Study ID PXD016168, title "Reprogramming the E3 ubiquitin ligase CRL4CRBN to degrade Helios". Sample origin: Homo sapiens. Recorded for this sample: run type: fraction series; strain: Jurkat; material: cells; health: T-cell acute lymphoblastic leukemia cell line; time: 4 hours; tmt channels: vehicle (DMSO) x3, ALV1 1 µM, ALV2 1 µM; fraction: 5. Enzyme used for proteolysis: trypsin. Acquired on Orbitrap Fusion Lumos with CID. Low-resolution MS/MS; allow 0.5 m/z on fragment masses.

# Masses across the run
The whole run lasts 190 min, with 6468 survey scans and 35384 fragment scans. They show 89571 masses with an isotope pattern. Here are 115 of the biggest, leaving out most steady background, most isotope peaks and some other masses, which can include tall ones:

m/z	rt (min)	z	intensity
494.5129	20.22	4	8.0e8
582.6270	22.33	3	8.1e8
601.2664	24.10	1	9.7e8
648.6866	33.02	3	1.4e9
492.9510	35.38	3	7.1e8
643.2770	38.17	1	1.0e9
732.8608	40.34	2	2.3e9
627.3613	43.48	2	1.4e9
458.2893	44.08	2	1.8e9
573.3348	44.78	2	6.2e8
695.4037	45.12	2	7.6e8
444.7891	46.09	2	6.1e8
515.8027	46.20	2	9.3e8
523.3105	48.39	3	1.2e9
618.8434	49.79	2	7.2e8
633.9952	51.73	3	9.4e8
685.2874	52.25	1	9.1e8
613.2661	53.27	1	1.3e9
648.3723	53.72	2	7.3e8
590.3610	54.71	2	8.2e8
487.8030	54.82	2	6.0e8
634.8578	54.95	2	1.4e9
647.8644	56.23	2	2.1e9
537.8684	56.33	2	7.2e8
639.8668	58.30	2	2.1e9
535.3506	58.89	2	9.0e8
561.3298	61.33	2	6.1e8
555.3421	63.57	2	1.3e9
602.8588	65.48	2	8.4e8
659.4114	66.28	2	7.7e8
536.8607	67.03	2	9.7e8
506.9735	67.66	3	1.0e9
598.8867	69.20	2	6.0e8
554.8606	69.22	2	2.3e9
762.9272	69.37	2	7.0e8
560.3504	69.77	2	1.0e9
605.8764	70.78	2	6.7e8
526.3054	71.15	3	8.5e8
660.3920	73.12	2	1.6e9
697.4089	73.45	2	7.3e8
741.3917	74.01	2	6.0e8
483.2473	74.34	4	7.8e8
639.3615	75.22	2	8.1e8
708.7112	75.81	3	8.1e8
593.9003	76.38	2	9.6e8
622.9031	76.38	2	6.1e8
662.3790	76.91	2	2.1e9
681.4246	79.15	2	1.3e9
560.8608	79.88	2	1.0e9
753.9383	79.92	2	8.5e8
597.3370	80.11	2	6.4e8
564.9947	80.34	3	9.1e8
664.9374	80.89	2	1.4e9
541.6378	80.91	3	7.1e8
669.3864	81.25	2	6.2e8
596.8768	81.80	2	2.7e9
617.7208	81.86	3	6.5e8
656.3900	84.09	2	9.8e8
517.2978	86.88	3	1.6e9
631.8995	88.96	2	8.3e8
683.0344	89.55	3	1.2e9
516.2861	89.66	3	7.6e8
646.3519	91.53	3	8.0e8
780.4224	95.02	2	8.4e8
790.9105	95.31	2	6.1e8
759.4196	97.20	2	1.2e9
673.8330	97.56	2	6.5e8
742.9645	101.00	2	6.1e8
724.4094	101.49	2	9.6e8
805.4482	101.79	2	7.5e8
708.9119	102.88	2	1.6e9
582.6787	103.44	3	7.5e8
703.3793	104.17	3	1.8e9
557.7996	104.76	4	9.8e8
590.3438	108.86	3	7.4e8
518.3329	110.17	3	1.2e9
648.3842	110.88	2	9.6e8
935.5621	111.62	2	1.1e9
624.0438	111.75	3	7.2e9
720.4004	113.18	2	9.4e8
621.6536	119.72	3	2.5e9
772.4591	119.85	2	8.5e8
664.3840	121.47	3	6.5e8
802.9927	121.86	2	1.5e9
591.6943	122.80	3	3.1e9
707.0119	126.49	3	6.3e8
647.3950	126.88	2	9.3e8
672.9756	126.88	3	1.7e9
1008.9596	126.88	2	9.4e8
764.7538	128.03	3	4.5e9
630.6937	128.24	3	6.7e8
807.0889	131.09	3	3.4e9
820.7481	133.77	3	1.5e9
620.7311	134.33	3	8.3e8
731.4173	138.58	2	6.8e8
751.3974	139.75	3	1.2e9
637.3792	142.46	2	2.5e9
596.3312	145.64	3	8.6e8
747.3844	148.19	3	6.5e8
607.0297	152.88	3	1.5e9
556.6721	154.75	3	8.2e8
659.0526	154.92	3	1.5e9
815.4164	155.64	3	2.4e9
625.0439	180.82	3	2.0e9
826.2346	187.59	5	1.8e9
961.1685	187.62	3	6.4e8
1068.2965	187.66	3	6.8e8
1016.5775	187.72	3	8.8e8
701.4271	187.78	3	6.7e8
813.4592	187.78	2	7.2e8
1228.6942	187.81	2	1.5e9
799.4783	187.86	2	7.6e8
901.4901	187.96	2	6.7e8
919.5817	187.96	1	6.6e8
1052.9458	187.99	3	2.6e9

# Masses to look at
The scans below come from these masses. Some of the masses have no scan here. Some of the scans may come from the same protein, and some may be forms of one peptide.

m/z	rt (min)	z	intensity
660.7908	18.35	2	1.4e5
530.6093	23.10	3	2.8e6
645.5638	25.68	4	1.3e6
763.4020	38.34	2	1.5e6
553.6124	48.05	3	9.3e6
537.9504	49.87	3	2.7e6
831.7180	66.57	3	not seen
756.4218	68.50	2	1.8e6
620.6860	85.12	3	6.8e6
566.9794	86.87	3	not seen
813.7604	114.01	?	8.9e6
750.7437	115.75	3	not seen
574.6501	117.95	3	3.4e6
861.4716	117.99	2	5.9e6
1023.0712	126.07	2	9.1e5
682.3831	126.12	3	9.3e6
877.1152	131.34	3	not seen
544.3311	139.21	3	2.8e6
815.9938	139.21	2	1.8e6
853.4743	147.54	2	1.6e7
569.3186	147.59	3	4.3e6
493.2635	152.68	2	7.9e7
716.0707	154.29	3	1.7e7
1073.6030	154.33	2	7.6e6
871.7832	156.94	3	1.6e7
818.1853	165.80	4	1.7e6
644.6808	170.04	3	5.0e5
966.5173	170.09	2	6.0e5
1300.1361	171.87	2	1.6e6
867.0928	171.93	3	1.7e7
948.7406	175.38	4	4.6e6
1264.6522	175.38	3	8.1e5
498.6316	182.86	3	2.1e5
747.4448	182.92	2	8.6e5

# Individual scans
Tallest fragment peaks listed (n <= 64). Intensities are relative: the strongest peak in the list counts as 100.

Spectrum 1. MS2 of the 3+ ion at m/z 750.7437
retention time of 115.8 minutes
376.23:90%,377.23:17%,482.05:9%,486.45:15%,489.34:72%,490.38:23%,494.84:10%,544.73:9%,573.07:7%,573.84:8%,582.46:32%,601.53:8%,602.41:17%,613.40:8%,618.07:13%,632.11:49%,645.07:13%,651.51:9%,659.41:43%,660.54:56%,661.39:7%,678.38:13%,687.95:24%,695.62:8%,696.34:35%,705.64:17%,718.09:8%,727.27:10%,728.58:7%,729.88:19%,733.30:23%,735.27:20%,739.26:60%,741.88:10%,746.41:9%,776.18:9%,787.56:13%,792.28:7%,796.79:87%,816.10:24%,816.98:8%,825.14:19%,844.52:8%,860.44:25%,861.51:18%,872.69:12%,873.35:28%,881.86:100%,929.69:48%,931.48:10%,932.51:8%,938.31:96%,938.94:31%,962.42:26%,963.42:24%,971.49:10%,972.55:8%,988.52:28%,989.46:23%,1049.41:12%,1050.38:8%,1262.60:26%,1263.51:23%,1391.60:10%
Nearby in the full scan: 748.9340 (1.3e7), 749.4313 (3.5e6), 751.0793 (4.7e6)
Peptide candidates:
1. [TMT6plex]-ETSMNGLSGGVGANSGLLK[TMT6plex] (very strong, 99%)
Annotation: y1+ = 376.23, y1+ M+1 = 377.23, y2+ = 489.34, y2+ M+1 = 490.38, y8++ = 494.84, b9-H2O++ or y9++ = 544.73, b10++ = 582.46, y11++ = 601.53, y3+ = 602.41, b11++ = 632.11, y12++ = 645.07, b12-H2O++ = 651.51, y4+ = 659.41, b12++ = 660.54, b4+ = 678.38, b13++ = 696.34, y5-H2O+ = 728.58, y14++ = 729.88, y5+ = 746.41, b5+ = 792.28, b15++ = 796.79, b16++ = 825.14, y6+ = 860.44, b17++ = 881.86, y7+ = 931.48, b18++ = 938.31, b7+ = 962.42, y8-NH3+ = 971.49, y8-NH3+ M+1 = 972.55, y8+ = 988.52, b8+ = 1049.41, b8+ M+1 = 1050.38, b11+ = 1262.60, b11+ M+1 = 1263.51

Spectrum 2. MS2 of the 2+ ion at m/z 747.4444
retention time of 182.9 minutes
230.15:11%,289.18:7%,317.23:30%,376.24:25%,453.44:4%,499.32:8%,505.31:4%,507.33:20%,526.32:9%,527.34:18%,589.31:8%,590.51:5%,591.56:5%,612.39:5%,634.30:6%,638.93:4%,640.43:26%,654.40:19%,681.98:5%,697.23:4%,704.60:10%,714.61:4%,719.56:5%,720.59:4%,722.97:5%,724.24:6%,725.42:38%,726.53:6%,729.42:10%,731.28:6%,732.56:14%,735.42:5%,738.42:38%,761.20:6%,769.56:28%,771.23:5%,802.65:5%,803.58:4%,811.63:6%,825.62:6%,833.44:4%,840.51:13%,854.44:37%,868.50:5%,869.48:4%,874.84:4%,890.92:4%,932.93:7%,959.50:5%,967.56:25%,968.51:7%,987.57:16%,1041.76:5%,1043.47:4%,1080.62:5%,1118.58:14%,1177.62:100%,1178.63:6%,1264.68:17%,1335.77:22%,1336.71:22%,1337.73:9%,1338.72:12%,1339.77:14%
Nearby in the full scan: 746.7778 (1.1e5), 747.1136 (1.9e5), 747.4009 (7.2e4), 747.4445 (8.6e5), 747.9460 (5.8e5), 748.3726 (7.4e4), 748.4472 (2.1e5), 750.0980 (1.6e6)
Peptide candidates:
1. [TMT6plex]-SPIIEAFMK[TMT6plex] (very strong, 99%)
Annotation: a1+ = 289.18, b1+ = 317.23, y1+ = 376.24, a3+ = 499.32, y2+ = 507.33, b3+ = 527.34, y8++ = 589.31, a4+ = 612.39, b4+ = 640.43, y3+ = 654.40, y4+ = 725.42, y4+ M+1 = 726.53, prec-H2O++ = 738.42, b5+ = 769.56, b6+ = 840.51, y5+ = 854.44, y6+ = 967.56, y6+ M+1 = 968.51, b7+ = 987.57, y7+ = 1080.62, b8+ = 1118.58, y8+ = 1177.62, y8+ M+1 = 1178.63

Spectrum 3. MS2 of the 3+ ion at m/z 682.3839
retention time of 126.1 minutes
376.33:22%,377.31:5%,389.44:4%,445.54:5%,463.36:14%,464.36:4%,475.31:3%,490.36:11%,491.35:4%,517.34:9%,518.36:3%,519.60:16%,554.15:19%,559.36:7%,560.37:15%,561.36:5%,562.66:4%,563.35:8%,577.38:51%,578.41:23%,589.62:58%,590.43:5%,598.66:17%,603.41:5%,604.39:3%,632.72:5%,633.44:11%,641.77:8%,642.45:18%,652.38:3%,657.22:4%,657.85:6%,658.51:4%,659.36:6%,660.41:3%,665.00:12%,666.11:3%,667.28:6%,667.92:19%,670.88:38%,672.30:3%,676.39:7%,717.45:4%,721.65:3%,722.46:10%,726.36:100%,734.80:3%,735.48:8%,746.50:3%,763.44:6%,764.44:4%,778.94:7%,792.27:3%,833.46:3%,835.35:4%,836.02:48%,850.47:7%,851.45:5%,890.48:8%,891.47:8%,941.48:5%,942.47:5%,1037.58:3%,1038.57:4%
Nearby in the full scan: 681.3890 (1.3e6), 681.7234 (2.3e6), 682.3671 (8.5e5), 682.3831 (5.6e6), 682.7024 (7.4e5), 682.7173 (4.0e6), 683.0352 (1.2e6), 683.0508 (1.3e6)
Peptide candidates:
1. [TMT6plex]-STVYPIFSASSVNSK[TMT6plex] (very strong, 99%)
Annotation: y1+ = 376.33, y1+ M+1 = 377.31, y2+ = 463.36, y2+ M+1 = 464.36, b3+ = 517.34, b3+ M+1 = 518.36, b7++ = 519.60, y3-H2O+ = 559.36, y3-NH3+ = 560.37, y3-NH3+ M+1 = 561.36, y3+ = 577.38, b9-H2O++ = 589.62, b9++ = 598.66, b12-H2O++ or b12-NH3++ = 726.36, y5-NH3+ = 746.50, y5+ = 763.44, y5+ M+1 = 764.44, y6-NH3+ = 833.46, y6+ = 850.47, b6+ = 890.48, b7+ = 1037.58

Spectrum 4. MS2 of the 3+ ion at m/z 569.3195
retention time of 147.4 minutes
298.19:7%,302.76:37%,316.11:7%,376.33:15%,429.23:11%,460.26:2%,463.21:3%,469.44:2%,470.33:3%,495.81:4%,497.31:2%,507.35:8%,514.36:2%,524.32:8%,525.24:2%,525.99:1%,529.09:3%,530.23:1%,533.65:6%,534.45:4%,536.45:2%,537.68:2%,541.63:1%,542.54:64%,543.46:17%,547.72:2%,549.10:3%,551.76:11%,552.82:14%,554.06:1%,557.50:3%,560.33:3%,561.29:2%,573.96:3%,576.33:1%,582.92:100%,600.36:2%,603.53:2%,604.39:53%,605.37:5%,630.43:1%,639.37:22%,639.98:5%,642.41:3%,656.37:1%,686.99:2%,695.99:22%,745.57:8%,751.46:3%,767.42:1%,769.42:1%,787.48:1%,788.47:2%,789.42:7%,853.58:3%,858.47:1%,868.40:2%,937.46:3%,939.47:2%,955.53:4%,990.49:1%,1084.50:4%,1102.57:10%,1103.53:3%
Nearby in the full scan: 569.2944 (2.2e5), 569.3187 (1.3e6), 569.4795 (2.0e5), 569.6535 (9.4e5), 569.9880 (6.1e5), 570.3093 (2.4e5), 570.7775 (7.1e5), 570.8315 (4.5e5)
Peptide candidates:
1. DTVLLPQTSFPMK[TMT6plex] (very strong, 99%)
Annotation: b3-H2O+ = 298.19, y3++ = 302.76, b3+ = 316.11, y1+ = 376.33, b4+ = 429.23, y6++ = 470.33, y2+ = 507.35, a5+ = 514.36, b5-H2O+ = 524.32, b5-H2O+ M+1 = 525.24, b10++ = 551.76, y8++ = 582.92, y3+ = 604.39, y3+ M+1 = 605.37, b6+ or y9++ = 639.37, y10++ = 695.99, y11++ = 745.57, y4+ = 751.46, b7+ = 767.42, b9+ = 955.53, b10+ = 1102.57, b10+ M+1 = 1103.53

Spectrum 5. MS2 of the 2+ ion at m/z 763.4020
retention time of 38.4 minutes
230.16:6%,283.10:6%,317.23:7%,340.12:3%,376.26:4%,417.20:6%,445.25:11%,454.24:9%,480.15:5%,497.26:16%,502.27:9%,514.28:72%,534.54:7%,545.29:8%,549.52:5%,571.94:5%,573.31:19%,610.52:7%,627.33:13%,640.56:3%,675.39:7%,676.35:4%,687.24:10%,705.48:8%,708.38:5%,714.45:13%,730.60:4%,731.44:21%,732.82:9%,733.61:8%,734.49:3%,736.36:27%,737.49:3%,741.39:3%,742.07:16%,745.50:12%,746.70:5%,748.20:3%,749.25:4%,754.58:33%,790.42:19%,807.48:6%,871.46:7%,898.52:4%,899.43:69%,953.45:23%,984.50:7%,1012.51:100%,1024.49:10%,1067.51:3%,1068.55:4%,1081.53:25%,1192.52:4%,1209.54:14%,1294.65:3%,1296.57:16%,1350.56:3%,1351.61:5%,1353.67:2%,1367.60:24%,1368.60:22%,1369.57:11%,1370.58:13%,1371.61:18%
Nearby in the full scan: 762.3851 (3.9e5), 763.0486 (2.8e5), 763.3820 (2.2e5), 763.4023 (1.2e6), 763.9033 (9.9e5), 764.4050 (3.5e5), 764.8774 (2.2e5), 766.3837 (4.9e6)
Peptide candidates:
1. [TMT6plex]-SQGAYYIPGQGR (very strong, 99%)
Annotation: b1+ = 317.23, b2+ = 445.25, y5-NH3+ = 497.26, b3+ = 502.27, y5+ = 514.28, a4+ = 545.29, b4+ = 573.31, y6+ = 627.33, a5+ = 708.38, b5+ = 736.36, b5+ M+1 = 737.49, prec-H2O++ = 754.58, y7+ = 790.42, a6+ = 871.46, b6+ = 899.43, y8+ = 953.45, a7+ = 984.50, b7+ = 1012.51, y9+ = 1024.49, y10+ = 1081.53, y11-NH3+ = 1192.52, y11+ = 1209.54, b10+ = 1294.65, b11+ = 1351.61

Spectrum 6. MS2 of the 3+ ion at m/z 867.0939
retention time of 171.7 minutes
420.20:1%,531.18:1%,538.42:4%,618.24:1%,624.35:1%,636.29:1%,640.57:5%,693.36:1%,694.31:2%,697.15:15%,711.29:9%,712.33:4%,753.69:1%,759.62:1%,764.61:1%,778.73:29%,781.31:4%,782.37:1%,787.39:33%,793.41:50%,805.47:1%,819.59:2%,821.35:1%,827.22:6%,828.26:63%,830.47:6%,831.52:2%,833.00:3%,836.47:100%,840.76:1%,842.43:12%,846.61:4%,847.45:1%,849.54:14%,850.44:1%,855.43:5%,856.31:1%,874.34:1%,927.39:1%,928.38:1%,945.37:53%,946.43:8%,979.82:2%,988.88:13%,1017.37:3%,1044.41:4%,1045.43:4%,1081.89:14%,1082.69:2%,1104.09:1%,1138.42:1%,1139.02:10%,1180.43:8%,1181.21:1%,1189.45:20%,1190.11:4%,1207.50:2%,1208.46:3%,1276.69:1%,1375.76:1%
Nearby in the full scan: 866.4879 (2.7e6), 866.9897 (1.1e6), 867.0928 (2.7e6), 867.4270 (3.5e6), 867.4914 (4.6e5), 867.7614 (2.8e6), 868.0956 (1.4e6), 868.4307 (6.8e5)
Peptide candidates:
1. [TMT6plex]-EK[TMT6plex]DEDGFLYVAYSGENTFG (very strong, 99%)
Annotation: b5++ = 538.42, b7++ = 640.57, b8++ = 697.15, y7+ = 711.29, y7+ M+1 = 712.33, b9++ = 778.73, b10++ = 828.26, y9+ = 945.37, y9+ M+1 = 946.43, b13++ = 988.88, b14++ = 1017.37, y10+ = 1044.41, b15++ = 1081.89, b16++ = 1139.02, b17++ or y11-H2O+ = 1189.45

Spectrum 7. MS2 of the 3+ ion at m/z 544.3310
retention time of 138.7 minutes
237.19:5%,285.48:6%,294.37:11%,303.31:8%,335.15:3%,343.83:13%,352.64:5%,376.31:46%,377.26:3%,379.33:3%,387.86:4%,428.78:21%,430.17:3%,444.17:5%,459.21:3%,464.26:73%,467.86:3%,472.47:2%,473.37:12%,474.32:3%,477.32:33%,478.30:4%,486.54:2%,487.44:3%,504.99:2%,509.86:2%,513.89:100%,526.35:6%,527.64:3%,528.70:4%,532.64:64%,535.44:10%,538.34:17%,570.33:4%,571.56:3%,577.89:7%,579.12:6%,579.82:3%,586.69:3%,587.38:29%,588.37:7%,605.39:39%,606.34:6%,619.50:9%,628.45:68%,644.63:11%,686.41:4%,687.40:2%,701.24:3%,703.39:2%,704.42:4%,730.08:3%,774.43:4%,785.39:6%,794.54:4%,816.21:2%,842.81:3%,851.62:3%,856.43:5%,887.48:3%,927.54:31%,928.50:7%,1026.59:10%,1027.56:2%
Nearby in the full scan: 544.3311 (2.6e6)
Peptide candidates:
1. [TMT6plex]-VDILDAAVQTK[TMT6plex] (very strong, 99%)
Annotation: y1+ = 376.31, y1+ M+1 = 377.26, b6++ = 428.78, b2+ = 444.17, b7++ = 464.26, y2+ = 477.32, y2+ M+1 = 478.30, b8++ = 513.89, b9++ = 577.89, y3-H2O+ = 587.38, y3+ = 605.39, y3+ M+1 = 606.34, b10-H2O++ = 619.50, b10++ = 628.45, y4-H2O+ = 686.41, y4+ = 704.42, b5+ = 785.39, b6+ = 856.43, b7+ = 927.54, b7+ M+1 = 928.50, b8+ = 1026.59, b8+ M+1 = 1027.56

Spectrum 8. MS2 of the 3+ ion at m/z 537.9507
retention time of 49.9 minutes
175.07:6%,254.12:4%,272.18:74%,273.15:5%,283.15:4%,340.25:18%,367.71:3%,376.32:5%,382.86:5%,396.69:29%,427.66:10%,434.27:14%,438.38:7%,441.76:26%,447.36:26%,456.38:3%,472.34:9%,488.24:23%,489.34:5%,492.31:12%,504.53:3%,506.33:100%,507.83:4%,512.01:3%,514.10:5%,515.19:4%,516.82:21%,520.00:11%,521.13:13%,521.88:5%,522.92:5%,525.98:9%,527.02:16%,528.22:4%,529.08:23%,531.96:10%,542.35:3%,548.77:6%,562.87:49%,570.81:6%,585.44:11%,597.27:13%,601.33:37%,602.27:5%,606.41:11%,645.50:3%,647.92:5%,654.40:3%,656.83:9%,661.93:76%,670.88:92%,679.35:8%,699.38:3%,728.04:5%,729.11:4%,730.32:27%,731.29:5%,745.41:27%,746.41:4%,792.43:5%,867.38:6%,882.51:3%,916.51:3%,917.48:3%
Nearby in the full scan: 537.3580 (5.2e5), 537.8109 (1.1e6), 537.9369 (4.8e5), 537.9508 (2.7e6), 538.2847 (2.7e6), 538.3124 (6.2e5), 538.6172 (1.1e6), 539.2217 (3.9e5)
Peptide candidates:
1. [TMT6plex]-LEIC[Carbamidomethyl]HEISEPR (very strong, 99%)
Annotation: y1+ = 175.07, y2-H2O+ = 254.12, y2+ = 272.18, y7++ = 434.27, b5++ = 441.76, b2+ = 472.34, y4+ = 488.24, y4+ M+1 = 489.34, b6++ = 506.33, prec-H2O+++ = 531.96, b7++ = 562.87, y9++ = 570.81, b3+ = 585.44, b8-H2O++ = 597.27, y5+ = 601.33, y5+ M+1 = 602.27, b8++ = 606.41, b9-H2O++ = 661.93, b9++ = 670.88, y6+ = 730.32, y6+ M+1 = 731.29, b4+ = 745.41, b4+ M+1 = 746.41, y7+ = 867.38, b5+ = 882.51

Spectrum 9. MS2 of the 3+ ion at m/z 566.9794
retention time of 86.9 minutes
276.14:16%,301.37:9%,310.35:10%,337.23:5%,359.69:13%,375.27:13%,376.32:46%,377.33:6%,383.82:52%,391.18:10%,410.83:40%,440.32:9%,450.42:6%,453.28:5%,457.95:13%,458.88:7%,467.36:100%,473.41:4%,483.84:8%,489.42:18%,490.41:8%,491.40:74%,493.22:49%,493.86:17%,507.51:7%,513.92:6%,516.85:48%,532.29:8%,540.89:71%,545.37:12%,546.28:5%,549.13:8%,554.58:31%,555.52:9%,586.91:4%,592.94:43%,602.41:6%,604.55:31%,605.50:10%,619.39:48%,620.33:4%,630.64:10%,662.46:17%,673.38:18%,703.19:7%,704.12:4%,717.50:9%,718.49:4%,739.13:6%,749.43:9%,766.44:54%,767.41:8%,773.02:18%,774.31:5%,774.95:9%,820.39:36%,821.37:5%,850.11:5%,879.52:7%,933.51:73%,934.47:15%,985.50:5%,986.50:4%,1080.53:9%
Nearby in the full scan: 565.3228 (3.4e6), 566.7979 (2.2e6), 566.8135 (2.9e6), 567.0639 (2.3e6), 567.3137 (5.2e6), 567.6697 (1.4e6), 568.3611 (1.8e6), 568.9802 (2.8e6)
Peptide candidates:
1. [TMT6plex]-NSNQFIFQDK[TMT6plex] (very strong, 99%)
Annotation: y3++ = 310.35, y1+ = 376.32, y1+ M+1 = 377.33, y4++ = 383.82, b5++ = 410.83, y5++ = 440.32, b6++ = 467.36, y2-H2O+ = 473.41, y2+ = 491.40, y6++ = 513.92, b7++ = 540.89, b3+ = 545.37, b3+ M+1 = 546.28, y3-NH3+ = 602.41, y3+ = 619.39, y3+ M+1 = 620.33, b9++ = 662.46, b4+ = 673.38, y4-NH3+ = 749.43, y4+ = 766.44, y4+ M+1 = 767.41, b5+ = 820.39, b5+ M+1 = 821.37, y5+ = 879.52, b6+ = 933.51, b6+ M+1 = 934.47, b7+ = 1080.53

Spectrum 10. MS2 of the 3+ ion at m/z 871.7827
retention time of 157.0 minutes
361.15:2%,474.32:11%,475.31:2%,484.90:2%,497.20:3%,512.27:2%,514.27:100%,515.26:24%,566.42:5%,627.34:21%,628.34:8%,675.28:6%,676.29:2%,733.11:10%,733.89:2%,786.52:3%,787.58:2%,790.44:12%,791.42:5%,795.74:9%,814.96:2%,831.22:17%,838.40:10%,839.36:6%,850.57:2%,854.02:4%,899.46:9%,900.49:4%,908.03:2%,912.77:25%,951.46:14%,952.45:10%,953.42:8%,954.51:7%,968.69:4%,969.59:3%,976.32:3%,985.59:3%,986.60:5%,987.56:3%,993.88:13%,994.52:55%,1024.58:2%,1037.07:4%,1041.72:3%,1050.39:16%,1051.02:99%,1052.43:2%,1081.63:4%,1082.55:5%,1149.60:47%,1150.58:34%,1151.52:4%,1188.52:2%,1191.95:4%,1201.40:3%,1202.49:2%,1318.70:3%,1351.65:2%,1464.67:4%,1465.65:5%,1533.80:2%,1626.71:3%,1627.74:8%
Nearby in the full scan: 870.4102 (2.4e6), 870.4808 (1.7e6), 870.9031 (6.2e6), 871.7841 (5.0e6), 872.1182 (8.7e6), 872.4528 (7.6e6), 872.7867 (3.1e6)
Compared with scan 5, the neutral mass is about 1087.54 Da heavier. The peaks in common include scan 5's y5+, y6+, y7+, y8+, y9+ and y10+.
Peptide candidates:
1. [TMT6plex]-MIPSQISYPASQGAYYIPGQGR (very strong, 99%)
Annotation: b1+ = 361.15, b2+ = 474.32, b2+ M+1 = 475.31, y5-NH3+ = 497.20, y5+ = 514.27, y5+ M+1 = 515.26, y6+ = 627.34, y6+ M+1 = 628.34, y13-H2O++ = 675.28, y14++ = 733.11, y7+ = 790.44, y7+ M+1 = 791.42, b13++ = 795.74, b14++ = 831.22, b6+ = 899.46, b6+ M+1 = 900.49, b15++ = 912.77, y8+ = 953.42, b7+ = 986.60, b7+ M+1 = 987.56, b16++ = 993.88, y9+ = 1024.58, b17-H2O++ = 1041.72, b17++ = 1051.02, y10+ = 1081.63, b8+ = 1149.60, b8+ M+1 = 1150.58, y14+ = 1464.67, y15+ = 1627.74

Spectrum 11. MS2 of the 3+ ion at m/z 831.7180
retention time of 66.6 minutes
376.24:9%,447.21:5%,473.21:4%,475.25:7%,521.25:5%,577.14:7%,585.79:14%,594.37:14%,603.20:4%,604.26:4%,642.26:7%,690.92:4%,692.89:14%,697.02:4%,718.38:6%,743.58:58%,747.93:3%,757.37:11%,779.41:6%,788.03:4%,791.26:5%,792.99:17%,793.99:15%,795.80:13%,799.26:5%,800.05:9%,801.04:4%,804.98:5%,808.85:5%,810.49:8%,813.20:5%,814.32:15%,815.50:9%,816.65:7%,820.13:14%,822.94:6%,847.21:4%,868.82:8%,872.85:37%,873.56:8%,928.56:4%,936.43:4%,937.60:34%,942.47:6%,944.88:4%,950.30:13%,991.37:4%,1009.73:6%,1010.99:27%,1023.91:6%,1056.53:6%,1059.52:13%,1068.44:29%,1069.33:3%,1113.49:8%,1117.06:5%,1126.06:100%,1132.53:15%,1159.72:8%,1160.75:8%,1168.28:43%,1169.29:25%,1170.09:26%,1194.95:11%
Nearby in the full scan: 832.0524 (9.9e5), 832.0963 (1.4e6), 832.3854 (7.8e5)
Peptide candidates:
1. NQDDFEC[Carbamidomethyl]VTTLEGHENEVK[TMT6plex] (very strong, 99%)
Annotation: y1+ = 376.24, b4+ = 473.21, y2+ = 475.25, y8++ = 585.79, b5-NH3+ = 603.20, y9++ = 642.26, y10++ = 692.89, y4+ = 718.38, y11++ = 743.58, y12++ = 792.99, y13++ = 872.85, y14++ = 937.60, b8-NH3+ = 991.37, y15++ = 1010.99, b18++ or y16-H2O++ = 1059.52, y16++ = 1068.44, y17++ = 1126.06

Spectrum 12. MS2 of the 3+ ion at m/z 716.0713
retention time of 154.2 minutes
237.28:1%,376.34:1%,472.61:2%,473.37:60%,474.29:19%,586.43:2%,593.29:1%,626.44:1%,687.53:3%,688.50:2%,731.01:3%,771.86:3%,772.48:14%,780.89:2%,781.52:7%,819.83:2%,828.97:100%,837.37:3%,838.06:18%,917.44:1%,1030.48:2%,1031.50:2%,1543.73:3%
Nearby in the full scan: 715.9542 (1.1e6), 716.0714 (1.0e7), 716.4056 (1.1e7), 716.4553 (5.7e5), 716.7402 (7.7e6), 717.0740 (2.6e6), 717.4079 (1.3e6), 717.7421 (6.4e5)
Peptide candidates:
1. [TMT6plex]-TGTPRTTAVSSNRDPK[TMT6plex] (strong, 85%)
Annotation: y1+ = 376.34, y2+ = 473.37, y2+ M+1 = 474.29, b4+ = 586.43, b14++ = 837.37, y12-NH3+ = 1543.73

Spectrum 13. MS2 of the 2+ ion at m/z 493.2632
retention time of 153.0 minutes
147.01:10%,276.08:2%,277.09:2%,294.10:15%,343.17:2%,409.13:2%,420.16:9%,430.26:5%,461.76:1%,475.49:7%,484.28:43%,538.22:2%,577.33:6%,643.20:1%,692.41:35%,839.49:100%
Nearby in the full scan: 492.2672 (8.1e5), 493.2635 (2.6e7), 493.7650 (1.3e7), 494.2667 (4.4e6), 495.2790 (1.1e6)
Peptide candidates: none found

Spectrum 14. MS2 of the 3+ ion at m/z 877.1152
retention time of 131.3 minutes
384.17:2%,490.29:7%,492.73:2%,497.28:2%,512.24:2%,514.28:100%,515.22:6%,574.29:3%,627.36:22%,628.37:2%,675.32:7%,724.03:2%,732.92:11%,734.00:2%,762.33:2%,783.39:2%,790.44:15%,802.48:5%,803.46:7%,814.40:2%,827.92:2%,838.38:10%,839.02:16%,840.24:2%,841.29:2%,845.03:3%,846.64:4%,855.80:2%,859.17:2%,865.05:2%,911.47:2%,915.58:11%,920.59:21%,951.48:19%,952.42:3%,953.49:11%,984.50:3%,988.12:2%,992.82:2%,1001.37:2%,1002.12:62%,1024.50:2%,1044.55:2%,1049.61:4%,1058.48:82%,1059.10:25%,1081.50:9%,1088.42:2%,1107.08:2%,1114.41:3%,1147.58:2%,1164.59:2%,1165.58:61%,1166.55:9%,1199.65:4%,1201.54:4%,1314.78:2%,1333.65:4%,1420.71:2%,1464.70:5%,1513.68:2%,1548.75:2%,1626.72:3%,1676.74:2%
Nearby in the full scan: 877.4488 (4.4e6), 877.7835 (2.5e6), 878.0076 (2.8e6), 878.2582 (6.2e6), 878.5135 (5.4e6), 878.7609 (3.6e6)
Relative to scan 10, this peptide measures about 16.00 Da heavier. The peaks in common include that scan's y5+, y6+, y7+, y8+, y9+, y10+, y14+ and y14++. Moved by the same mass, divided by the ion's charge: scan 10's b2+ to 490.29, b6+ to 915.58, b8+ to 1165.58, b13++ to 803.46, b14++ to 839.02.
Peptide candidates:
1. [TMT6plex]-M[Oxidation]IPSQISYPASQGAYYIPGQGR (very strong, 99%)
Annotation: b2+ = 490.29, y5-NH3+ = 497.28, y5+ = 514.28, y5+ M+1 = 515.22, y6+ = 627.36, y6+ M+1 = 628.37, y13-H2O++ = 675.32, y14++ = 732.92, y7+ = 790.44, b5+ = 802.48, b13++ = 803.46, b14++ = 839.02, b6+ = 915.58, b15++ = 920.59, y8+ = 953.49, b7-H2O+ = 984.50, b16++ = 1002.12, y9+ = 1024.50, b17-H2O++ = 1049.61, b17++ = 1058.48, y10+ = 1081.50, b18++ = 1107.08, b8+ = 1165.58, b8+ M+1 = 1166.55, b20++ = 1199.65, b10+ = 1333.65, b11+ = 1420.71, y14+ = 1464.70, b12+ = 1548.75

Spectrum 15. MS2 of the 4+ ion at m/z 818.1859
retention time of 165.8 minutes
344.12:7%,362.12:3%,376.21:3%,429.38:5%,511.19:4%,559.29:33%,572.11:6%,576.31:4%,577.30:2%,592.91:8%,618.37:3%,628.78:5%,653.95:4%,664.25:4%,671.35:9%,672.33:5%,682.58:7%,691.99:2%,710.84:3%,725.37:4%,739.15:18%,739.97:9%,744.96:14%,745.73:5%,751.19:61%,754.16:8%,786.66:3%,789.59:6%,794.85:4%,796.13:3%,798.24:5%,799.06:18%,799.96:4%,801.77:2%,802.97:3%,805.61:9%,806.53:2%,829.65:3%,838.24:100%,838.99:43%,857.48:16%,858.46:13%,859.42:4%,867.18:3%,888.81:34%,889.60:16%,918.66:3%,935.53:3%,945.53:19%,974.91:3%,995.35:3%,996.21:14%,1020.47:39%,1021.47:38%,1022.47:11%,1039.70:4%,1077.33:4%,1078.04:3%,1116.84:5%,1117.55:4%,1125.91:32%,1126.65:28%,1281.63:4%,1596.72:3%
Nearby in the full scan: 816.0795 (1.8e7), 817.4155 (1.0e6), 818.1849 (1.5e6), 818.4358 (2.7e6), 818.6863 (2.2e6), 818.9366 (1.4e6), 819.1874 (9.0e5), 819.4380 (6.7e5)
Peptide candidates:
1. [TMT6plex]-SPAWWYPYTLTPAGGHLPRPEASEK[TMT6plex] (very strong, 99%)
Annotation: y1+ = 376.21, y14+++ or b7++ = 559.29, y15+++ = 592.91, b4+ = 671.35, y11++ = 725.37, y12-H2O++ or y19-H2O+++ = 744.96, y19+++ = 751.19, y12++ = 754.16, y13++ = 789.59, y14++ = 838.24, b5+ = 857.48, y15++ = 888.81, b6+ = 1020.47, y18++ = 1077.33, b7+ = 1117.55, y19++ = 1125.91

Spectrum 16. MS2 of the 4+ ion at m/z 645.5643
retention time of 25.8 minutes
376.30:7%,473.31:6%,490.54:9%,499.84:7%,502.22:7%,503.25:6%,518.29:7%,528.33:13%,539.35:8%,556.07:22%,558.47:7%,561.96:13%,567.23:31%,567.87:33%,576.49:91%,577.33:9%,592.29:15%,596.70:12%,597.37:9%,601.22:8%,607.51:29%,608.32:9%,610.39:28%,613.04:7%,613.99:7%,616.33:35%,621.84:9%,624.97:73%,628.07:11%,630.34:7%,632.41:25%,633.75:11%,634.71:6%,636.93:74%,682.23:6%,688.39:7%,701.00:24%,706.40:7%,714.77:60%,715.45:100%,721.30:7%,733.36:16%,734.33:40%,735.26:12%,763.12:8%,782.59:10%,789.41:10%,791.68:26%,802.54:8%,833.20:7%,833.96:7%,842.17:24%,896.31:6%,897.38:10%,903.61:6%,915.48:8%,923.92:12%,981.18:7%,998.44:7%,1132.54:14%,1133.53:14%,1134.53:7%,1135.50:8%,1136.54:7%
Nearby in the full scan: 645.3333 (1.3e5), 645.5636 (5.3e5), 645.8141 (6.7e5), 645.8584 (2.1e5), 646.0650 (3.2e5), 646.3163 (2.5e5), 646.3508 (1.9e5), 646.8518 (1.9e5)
Peptide candidates:
1. [TMT6plex]-SQSSDYTGHVHPGTYTNTLER (very strong, 99%)
Annotation: y4+ = 518.29, y15+++ or b14+++ = 561.96, y10++ = 576.49, b9++ = 596.70, b4-H2O+ = 601.22, y16+++ or b15+++ = 616.33, y5+ = 632.41, b11++ = 714.77, y6+ = 733.36, b5+ = 734.33, b5+ M+1 = 735.26, y14++ or b13++ = 791.68, y15++ = 842.17, y7+ = 896.31, b6+ = 897.38, b15++ or y16++ = 923.92, y17++ = 981.18, b7+ = 998.44

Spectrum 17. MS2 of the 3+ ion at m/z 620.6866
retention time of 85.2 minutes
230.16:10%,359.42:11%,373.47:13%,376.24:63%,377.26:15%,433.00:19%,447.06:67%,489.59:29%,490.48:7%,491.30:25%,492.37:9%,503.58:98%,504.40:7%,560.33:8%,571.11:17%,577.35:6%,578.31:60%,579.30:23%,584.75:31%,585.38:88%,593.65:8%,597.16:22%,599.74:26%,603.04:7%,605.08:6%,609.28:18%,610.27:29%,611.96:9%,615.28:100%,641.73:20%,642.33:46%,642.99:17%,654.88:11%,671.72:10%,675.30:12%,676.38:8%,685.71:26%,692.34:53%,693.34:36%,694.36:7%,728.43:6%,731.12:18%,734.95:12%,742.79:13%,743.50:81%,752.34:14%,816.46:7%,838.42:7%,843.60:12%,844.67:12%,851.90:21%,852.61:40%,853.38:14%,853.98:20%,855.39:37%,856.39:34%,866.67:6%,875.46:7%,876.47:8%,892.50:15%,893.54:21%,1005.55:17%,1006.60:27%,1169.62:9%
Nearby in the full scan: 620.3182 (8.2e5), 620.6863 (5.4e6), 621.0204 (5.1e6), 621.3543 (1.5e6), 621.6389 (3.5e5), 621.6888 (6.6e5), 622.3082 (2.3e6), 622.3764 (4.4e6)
Peptide candidates:
1. [TMT6plex]-RPYVFIYNSDK[TMT6plex] (very strong, 99%)
Annotation: b4++ = 373.47, y1+ = 376.24, y1+ M+1 = 377.26, b5++ = 447.06, y2+ = 491.30, y2+ M+1 = 492.37, b6++ = 503.58, y3-H2O+ = 560.33, y3+ = 578.31, y3+ M+1 = 579.30, b7++ = 584.75, b8++ = 642.33, y4-NH3+ = 675.30, b9++ = 685.71, y4+ = 692.34, b4-NH3+ = 728.43, b10++ = 742.79, y5-NH3+ = 838.42, y5+ = 855.39, b5-NH3+ = 875.46, b5+ = 892.50, b6+ = 1005.55

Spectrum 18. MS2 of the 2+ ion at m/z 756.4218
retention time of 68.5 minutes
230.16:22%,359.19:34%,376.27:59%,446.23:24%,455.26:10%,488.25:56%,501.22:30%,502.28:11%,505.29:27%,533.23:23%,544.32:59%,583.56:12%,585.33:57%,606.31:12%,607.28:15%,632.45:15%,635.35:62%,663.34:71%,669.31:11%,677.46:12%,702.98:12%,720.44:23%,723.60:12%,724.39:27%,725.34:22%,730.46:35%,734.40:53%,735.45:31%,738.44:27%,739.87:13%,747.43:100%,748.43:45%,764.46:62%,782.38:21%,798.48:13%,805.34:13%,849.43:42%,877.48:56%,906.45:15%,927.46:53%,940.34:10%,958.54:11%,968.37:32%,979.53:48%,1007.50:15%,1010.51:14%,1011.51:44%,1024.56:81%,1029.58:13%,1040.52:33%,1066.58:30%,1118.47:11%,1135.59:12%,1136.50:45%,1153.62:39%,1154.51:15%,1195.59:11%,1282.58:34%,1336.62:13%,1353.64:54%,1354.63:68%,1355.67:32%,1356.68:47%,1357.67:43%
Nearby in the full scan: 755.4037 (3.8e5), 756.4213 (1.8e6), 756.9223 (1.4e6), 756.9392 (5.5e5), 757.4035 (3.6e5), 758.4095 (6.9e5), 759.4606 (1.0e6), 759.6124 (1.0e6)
Peptide candidates:
1. [TMT6plex]-EEFLTGTEK[TMT6plex] (very strong, 99%)
Annotation: b1+ = 359.19, y1+ = 376.27, b2+ = 488.25, y2+ = 505.29, y3+ = 606.31, a3+ = 607.28, b3+ = 635.35, y4+ = 663.34, a4+ = 720.44, prec-H2O++ = 747.43, y5+ = 764.46, b5+ = 849.43, y6+ = 877.48, b6+ = 906.45, b7+ = 1007.50, y7+ = 1024.56, b8-H2O+ = 1118.47, y8-H2O+ = 1135.59, b8+ = 1136.50, y8+ = 1153.62, y8+ M+1 = 1154.51

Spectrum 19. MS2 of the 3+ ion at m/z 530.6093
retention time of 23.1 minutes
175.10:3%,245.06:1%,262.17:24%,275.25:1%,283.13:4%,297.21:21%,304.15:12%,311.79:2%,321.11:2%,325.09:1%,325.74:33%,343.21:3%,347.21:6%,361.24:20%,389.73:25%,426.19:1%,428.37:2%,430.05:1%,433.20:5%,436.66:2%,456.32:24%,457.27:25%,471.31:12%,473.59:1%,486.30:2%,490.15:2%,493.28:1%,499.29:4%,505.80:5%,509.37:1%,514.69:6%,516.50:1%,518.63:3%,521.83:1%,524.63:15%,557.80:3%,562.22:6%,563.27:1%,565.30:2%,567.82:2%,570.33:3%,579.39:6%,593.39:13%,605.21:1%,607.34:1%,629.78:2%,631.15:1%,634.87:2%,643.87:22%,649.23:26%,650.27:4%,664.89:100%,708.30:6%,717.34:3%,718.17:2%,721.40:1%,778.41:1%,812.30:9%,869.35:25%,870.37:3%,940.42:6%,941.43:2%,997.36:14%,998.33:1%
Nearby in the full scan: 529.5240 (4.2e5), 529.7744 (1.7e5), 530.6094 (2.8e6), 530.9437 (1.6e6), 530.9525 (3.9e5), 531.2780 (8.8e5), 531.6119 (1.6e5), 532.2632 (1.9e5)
Peptide candidates:
1. [TMT6plex]-IIHGAGYSEEER (very strong, 99%)
Annotation: y1+ = 175.10, b3++ = 297.21, y2+ = 304.15, b4++ = 325.74, b1+ = 343.21, b5++ = 361.24, b6++ = 389.73, y3+ = 433.20, b2+ = 456.32, b7++ = 471.31, y9-H2O++ = 490.15, y9++ = 499.29, b8-H2O++ = 505.80, b8++ = 514.69, prec-H2O+++ = 524.63, y4+ = 562.22, y4+ M+1 = 563.27, a3+ = 565.30, y10++ = 567.82, b9-H2O++ = 570.33, b9++ = 579.39, b3+ = 593.39, b10-H2O++ = 634.87, b10++ = 643.87, y5+ = 649.23, b11++ = 708.30, y6+ = 812.30, y7+ = 869.35, y7+ M+1 = 870.37, y8+ = 940.42, y9+ = 997.36, y9+ M+1 = 998.33

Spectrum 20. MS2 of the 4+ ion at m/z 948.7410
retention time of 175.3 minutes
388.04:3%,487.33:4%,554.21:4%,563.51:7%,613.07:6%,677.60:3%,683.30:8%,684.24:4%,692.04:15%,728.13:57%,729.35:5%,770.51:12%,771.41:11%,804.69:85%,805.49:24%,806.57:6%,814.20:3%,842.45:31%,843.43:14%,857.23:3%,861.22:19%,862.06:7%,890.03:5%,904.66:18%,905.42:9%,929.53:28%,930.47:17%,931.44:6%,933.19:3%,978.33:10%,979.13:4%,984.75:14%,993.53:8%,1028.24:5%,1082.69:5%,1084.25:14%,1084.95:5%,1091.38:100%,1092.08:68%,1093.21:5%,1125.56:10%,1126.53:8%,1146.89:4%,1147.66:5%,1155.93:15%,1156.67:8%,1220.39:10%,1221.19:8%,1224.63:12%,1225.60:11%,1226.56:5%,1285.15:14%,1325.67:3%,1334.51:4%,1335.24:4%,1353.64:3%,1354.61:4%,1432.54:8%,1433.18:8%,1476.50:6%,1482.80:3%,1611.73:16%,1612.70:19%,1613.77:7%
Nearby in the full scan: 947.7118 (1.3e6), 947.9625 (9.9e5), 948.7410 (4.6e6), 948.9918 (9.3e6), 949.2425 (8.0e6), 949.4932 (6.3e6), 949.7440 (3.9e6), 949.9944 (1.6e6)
Peptide candidates:
1. [TMT6plex]-EQQNISPVVEEEPEFSLPQPSLHDLTQDK[TMT6plex] (very strong, 99%)
Annotation: b2+ = 487.33, y10++ = 692.04, y17+++ = 728.13, b4+ = 729.35, y12++ = 804.69, b5+ = 842.45, b5+ M+1 = 843.43, y13++ = 861.22, y14++ = 904.66, b6+ = 929.53, y15++ or y24-H2O+++ = 978.33, b17-H2O++ = 1084.25, y17++ = 1091.38, b8+ = 1125.56, b8+ M+1 = 1126.53, y18++ = 1155.93, y19++ = 1220.39, b9+ = 1224.63, b9+ M+1 = 1225.60, b10+ = 1353.64, b11+ = 1482.80, b12+ = 1611.73, b12+ M+1 = 1612.70

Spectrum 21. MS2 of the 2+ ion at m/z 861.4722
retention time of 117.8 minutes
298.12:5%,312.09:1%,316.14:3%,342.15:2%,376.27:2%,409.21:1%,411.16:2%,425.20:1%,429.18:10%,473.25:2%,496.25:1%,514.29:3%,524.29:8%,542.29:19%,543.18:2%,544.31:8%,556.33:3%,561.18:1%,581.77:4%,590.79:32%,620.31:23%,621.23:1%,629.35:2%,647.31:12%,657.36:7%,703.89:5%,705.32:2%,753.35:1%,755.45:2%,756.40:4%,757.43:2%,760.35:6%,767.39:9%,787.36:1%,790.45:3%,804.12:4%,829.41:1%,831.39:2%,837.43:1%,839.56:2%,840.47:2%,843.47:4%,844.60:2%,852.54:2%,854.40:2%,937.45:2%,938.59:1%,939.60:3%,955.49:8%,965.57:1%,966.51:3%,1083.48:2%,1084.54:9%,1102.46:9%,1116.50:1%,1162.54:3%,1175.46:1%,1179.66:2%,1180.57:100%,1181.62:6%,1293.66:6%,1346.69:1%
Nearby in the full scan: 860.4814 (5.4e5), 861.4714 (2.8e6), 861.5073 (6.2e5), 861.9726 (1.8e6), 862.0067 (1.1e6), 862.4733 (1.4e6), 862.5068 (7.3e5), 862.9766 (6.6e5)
Compared with scan 4, this peptide measures about 15.99 Da heavier. Shared peaks include scan 4's b3+, b4+, b10+ and y1+. Moved by the same mass, divided by the ion's charge: that scan's y3+ to 620.31, y8++ to 590.79, y10++ to 703.89.
Peptide candidates:
1. DTVLLPQTSFPM[Oxidation]K[TMT6plex] (very strong, 98%)
Annotation: b3-H2O+ = 298.12, b3+ = 316.14, y1+ = 376.27, b4-H2O+ = 411.16, b4+ = 429.18, a5+ = 514.29, b5-H2O+ = 524.29, b5+ = 542.29, b5+ M+1 = 543.18, y8-H2O++ = 581.77, y8++ = 590.79, y3+ = 620.31, y9++ = 647.31, y10++ = 703.89, y4+ or b7+ = 767.39, y12++ = 804.12, y5+ = 854.40, y6+ or b9+ = 955.49, b10-H2O+ = 1084.54, b10+ = 1102.46, y8-H2O+ = 1162.54, y8+ = 1180.57, y9+ = 1293.66

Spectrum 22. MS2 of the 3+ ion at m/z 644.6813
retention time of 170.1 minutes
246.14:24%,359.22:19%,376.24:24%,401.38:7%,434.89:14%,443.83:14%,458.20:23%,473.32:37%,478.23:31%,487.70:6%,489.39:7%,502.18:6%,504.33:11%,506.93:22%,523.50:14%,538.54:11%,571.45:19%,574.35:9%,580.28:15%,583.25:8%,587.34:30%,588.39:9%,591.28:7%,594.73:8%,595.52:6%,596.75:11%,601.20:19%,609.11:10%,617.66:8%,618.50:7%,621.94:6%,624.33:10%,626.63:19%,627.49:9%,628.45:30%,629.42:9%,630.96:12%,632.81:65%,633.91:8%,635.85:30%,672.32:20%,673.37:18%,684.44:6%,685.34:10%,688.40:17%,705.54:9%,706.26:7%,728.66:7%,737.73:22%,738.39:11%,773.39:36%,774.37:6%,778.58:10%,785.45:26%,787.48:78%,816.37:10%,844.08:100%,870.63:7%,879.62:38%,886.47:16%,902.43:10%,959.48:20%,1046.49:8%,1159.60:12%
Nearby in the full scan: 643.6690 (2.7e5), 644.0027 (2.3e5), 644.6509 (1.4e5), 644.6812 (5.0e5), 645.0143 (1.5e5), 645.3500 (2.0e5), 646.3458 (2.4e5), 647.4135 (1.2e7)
Peptide candidates:
1. [TMT6plex]-EEIALTSGEWEVLAR (very strong, 99%)
Annotation: y2+ = 246.14, y3+ or b1+ = 359.22, y4+ = 458.20, b7-H2O++ = 478.23, b7++ = 487.70, b8-H2O++ = 506.93, b9-H2O++ = 571.45, y10++ = 574.35, b9++ = 580.28, b3-H2O+ = 583.25, y5+ = 587.34, y5+ M+1 = 588.39, b3+ = 601.20, y11-H2O++ = 621.94, y11++ = 630.96, b4+ = 672.32, b11++ = 737.73, y6+ = 773.39, y6+ M+1 = 774.37, b12-H2O++ or y14-H2O++ = 778.58, b5+ = 785.45, b12++ or y14++ = 787.48, b13++ = 844.08, b14-H2O++ = 870.63, b14++ = 879.62, b6+ = 886.47, y7+ = 902.43, y8+ = 959.48, y9+ = 1046.49, b9+ = 1159.60

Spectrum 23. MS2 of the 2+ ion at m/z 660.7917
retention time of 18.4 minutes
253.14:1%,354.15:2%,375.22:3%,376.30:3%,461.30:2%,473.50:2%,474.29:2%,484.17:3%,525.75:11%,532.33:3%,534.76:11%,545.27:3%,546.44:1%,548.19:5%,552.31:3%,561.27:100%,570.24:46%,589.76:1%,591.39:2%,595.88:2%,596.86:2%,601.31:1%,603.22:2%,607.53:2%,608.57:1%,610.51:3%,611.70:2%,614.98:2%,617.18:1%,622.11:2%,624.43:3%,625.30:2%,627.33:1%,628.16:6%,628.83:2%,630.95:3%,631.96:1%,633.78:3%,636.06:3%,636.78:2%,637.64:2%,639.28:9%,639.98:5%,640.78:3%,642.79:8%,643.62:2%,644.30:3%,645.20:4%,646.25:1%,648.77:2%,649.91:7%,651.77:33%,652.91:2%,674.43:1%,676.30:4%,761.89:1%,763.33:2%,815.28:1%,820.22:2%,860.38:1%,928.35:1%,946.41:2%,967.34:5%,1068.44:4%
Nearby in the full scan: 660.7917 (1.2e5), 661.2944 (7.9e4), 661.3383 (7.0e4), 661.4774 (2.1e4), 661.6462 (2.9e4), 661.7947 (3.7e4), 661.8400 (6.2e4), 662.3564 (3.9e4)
Peptide candidates: unknown

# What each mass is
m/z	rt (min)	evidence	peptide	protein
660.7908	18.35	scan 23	no label	-
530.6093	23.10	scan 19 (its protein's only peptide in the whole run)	[TMT6plex]-IIHGAGYSEEER	GNA15 (rests on one peptide)
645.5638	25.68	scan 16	[TMT6plex]-SQSSDYTGHVHPGTYTNTLER	SLF2
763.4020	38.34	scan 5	[TMT6plex]-SQGAYYIPGQGR	EIF4G1
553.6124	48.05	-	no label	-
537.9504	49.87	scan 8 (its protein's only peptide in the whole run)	[TMT6plex]-LEIC[Carbamidomethyl]HEISEPR	STON2 (rests on one peptide)
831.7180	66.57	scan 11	NQDDFEC[Carbamidomethyl]VTTLEGHENEVK[TMT6plex]	CIAO1
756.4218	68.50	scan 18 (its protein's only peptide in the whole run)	[TMT6plex]-EEFLTGTEK[TMT6plex]	ZBTB40 (rests on one peptide)
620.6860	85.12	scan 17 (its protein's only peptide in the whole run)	[TMT6plex]-RPYVFIYNSDK[TMT6plex]	KIF1B (rests on one peptide)
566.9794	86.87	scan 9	[TMT6plex]-NSNQFIFQDK[TMT6plex]	TASOR2
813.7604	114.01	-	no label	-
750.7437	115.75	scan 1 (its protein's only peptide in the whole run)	[TMT6plex]-ETSMNGLSGGVGANSGLLK[TMT6plex]	ZNF292 (rests on one peptide)
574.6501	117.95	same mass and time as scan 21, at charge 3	DTVLLPQTSFPM[Oxidation]K[TMT6plex]	IARS2
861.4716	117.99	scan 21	DTVLLPQTSFPM[Oxidation]K[TMT6plex]	IARS2
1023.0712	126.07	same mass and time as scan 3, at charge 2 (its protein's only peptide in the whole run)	[TMT6plex]-STVYPIFSASSVNSK[TMT6plex]	ESCO2 (rests on one peptide)
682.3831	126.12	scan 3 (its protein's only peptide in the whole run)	[TMT6plex]-STVYPIFSASSVNSK[TMT6plex]	ESCO2 (rests on one peptide)
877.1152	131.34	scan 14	[TMT6plex]-M[Oxidation]IPSQISYPASQGAYYIPGQGR	EIF4G1
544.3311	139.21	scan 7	[TMT6plex]-VDILDAAVQTK[TMT6plex]	TASOR2
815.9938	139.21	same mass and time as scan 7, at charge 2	[TMT6plex]-VDILDAAVQTK[TMT6plex]	TASOR2
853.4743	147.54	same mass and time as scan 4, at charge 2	DTVLLPQTSFPMK[TMT6plex]	IARS2
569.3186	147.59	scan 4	DTVLLPQTSFPMK[TMT6plex]	IARS2
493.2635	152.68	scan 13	no label	-
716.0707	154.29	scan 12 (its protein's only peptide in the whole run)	[TMT6plex]-TGTPRTTAVSSNRDPK[TMT6plex]	Uncharacterized protein FLJ40521 (Q8N7P7) (rests on one peptide)
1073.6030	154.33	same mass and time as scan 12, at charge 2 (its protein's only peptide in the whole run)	[TMT6plex]-TGTPRTTAVSSNRDPK[TMT6plex]	Uncharacterized protein FLJ40521 (Q8N7P7) (rests on one peptide)
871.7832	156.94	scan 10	[TMT6plex]-MIPSQISYPASQGAYYIPGQGR	EIF4G1
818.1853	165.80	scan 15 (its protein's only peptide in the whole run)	[TMT6plex]-SPAWWYPYTLTPAGGHLPRPEASEK[TMT6plex]	HMX3 (rests on one peptide)
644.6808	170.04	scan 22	[TMT6plex]-EEIALTSGEWEVLAR	DPP9
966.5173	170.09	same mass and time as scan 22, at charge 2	[TMT6plex]-EEIALTSGEWEVLAR	DPP9
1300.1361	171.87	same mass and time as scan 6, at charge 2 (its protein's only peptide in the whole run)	[TMT6plex]-EK[TMT6plex]DEDGFLYVAYSGENTFG	GABARAPL2 (rests on one peptide)
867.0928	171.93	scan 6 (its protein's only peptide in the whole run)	[TMT6plex]-EK[TMT6plex]DEDGFLYVAYSGENTFG	GABARAPL2 (rests on one peptide)
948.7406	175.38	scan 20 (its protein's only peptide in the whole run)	[TMT6plex]-EQQNISPVVEEEPEFSLPQPSLHDLTQDK[TMT6plex]	ZFC3H1 (rests on one peptide)
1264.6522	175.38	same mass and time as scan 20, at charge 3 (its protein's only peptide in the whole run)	[TMT6plex]-EQQNISPVVEEEPEFSLPQPSLHDLTQDK[TMT6plex]	ZFC3H1 (rests on one peptide)
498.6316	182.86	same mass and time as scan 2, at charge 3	[TMT6plex]-SPIIEAFMK[TMT6plex]	SLF2
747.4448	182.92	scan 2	[TMT6plex]-SPIIEAFMK[TMT6plex]	SLF2

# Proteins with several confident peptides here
- Scans 2 and 16: 2 peptides of SMC5-SMC6 complex localization factor protein 2 (SLF2, Q8IX21). These scans cover residues 109-117 and 651-671 of its 1173 residues.
- Scans 5, 10 and 14: 2 peptides of Eukaryotic translation initiation factor 4 gamma 1 (EIF4G1, Q04637). These scans cover residues 89-110 of its 1599 residues.
- Scans 7 and 9: 2 peptides of Protein TASOR 2 (TASOR2, Q5VWN6). These scans cover residues 1003-1013 and 2124-2133 of its 2430 residues.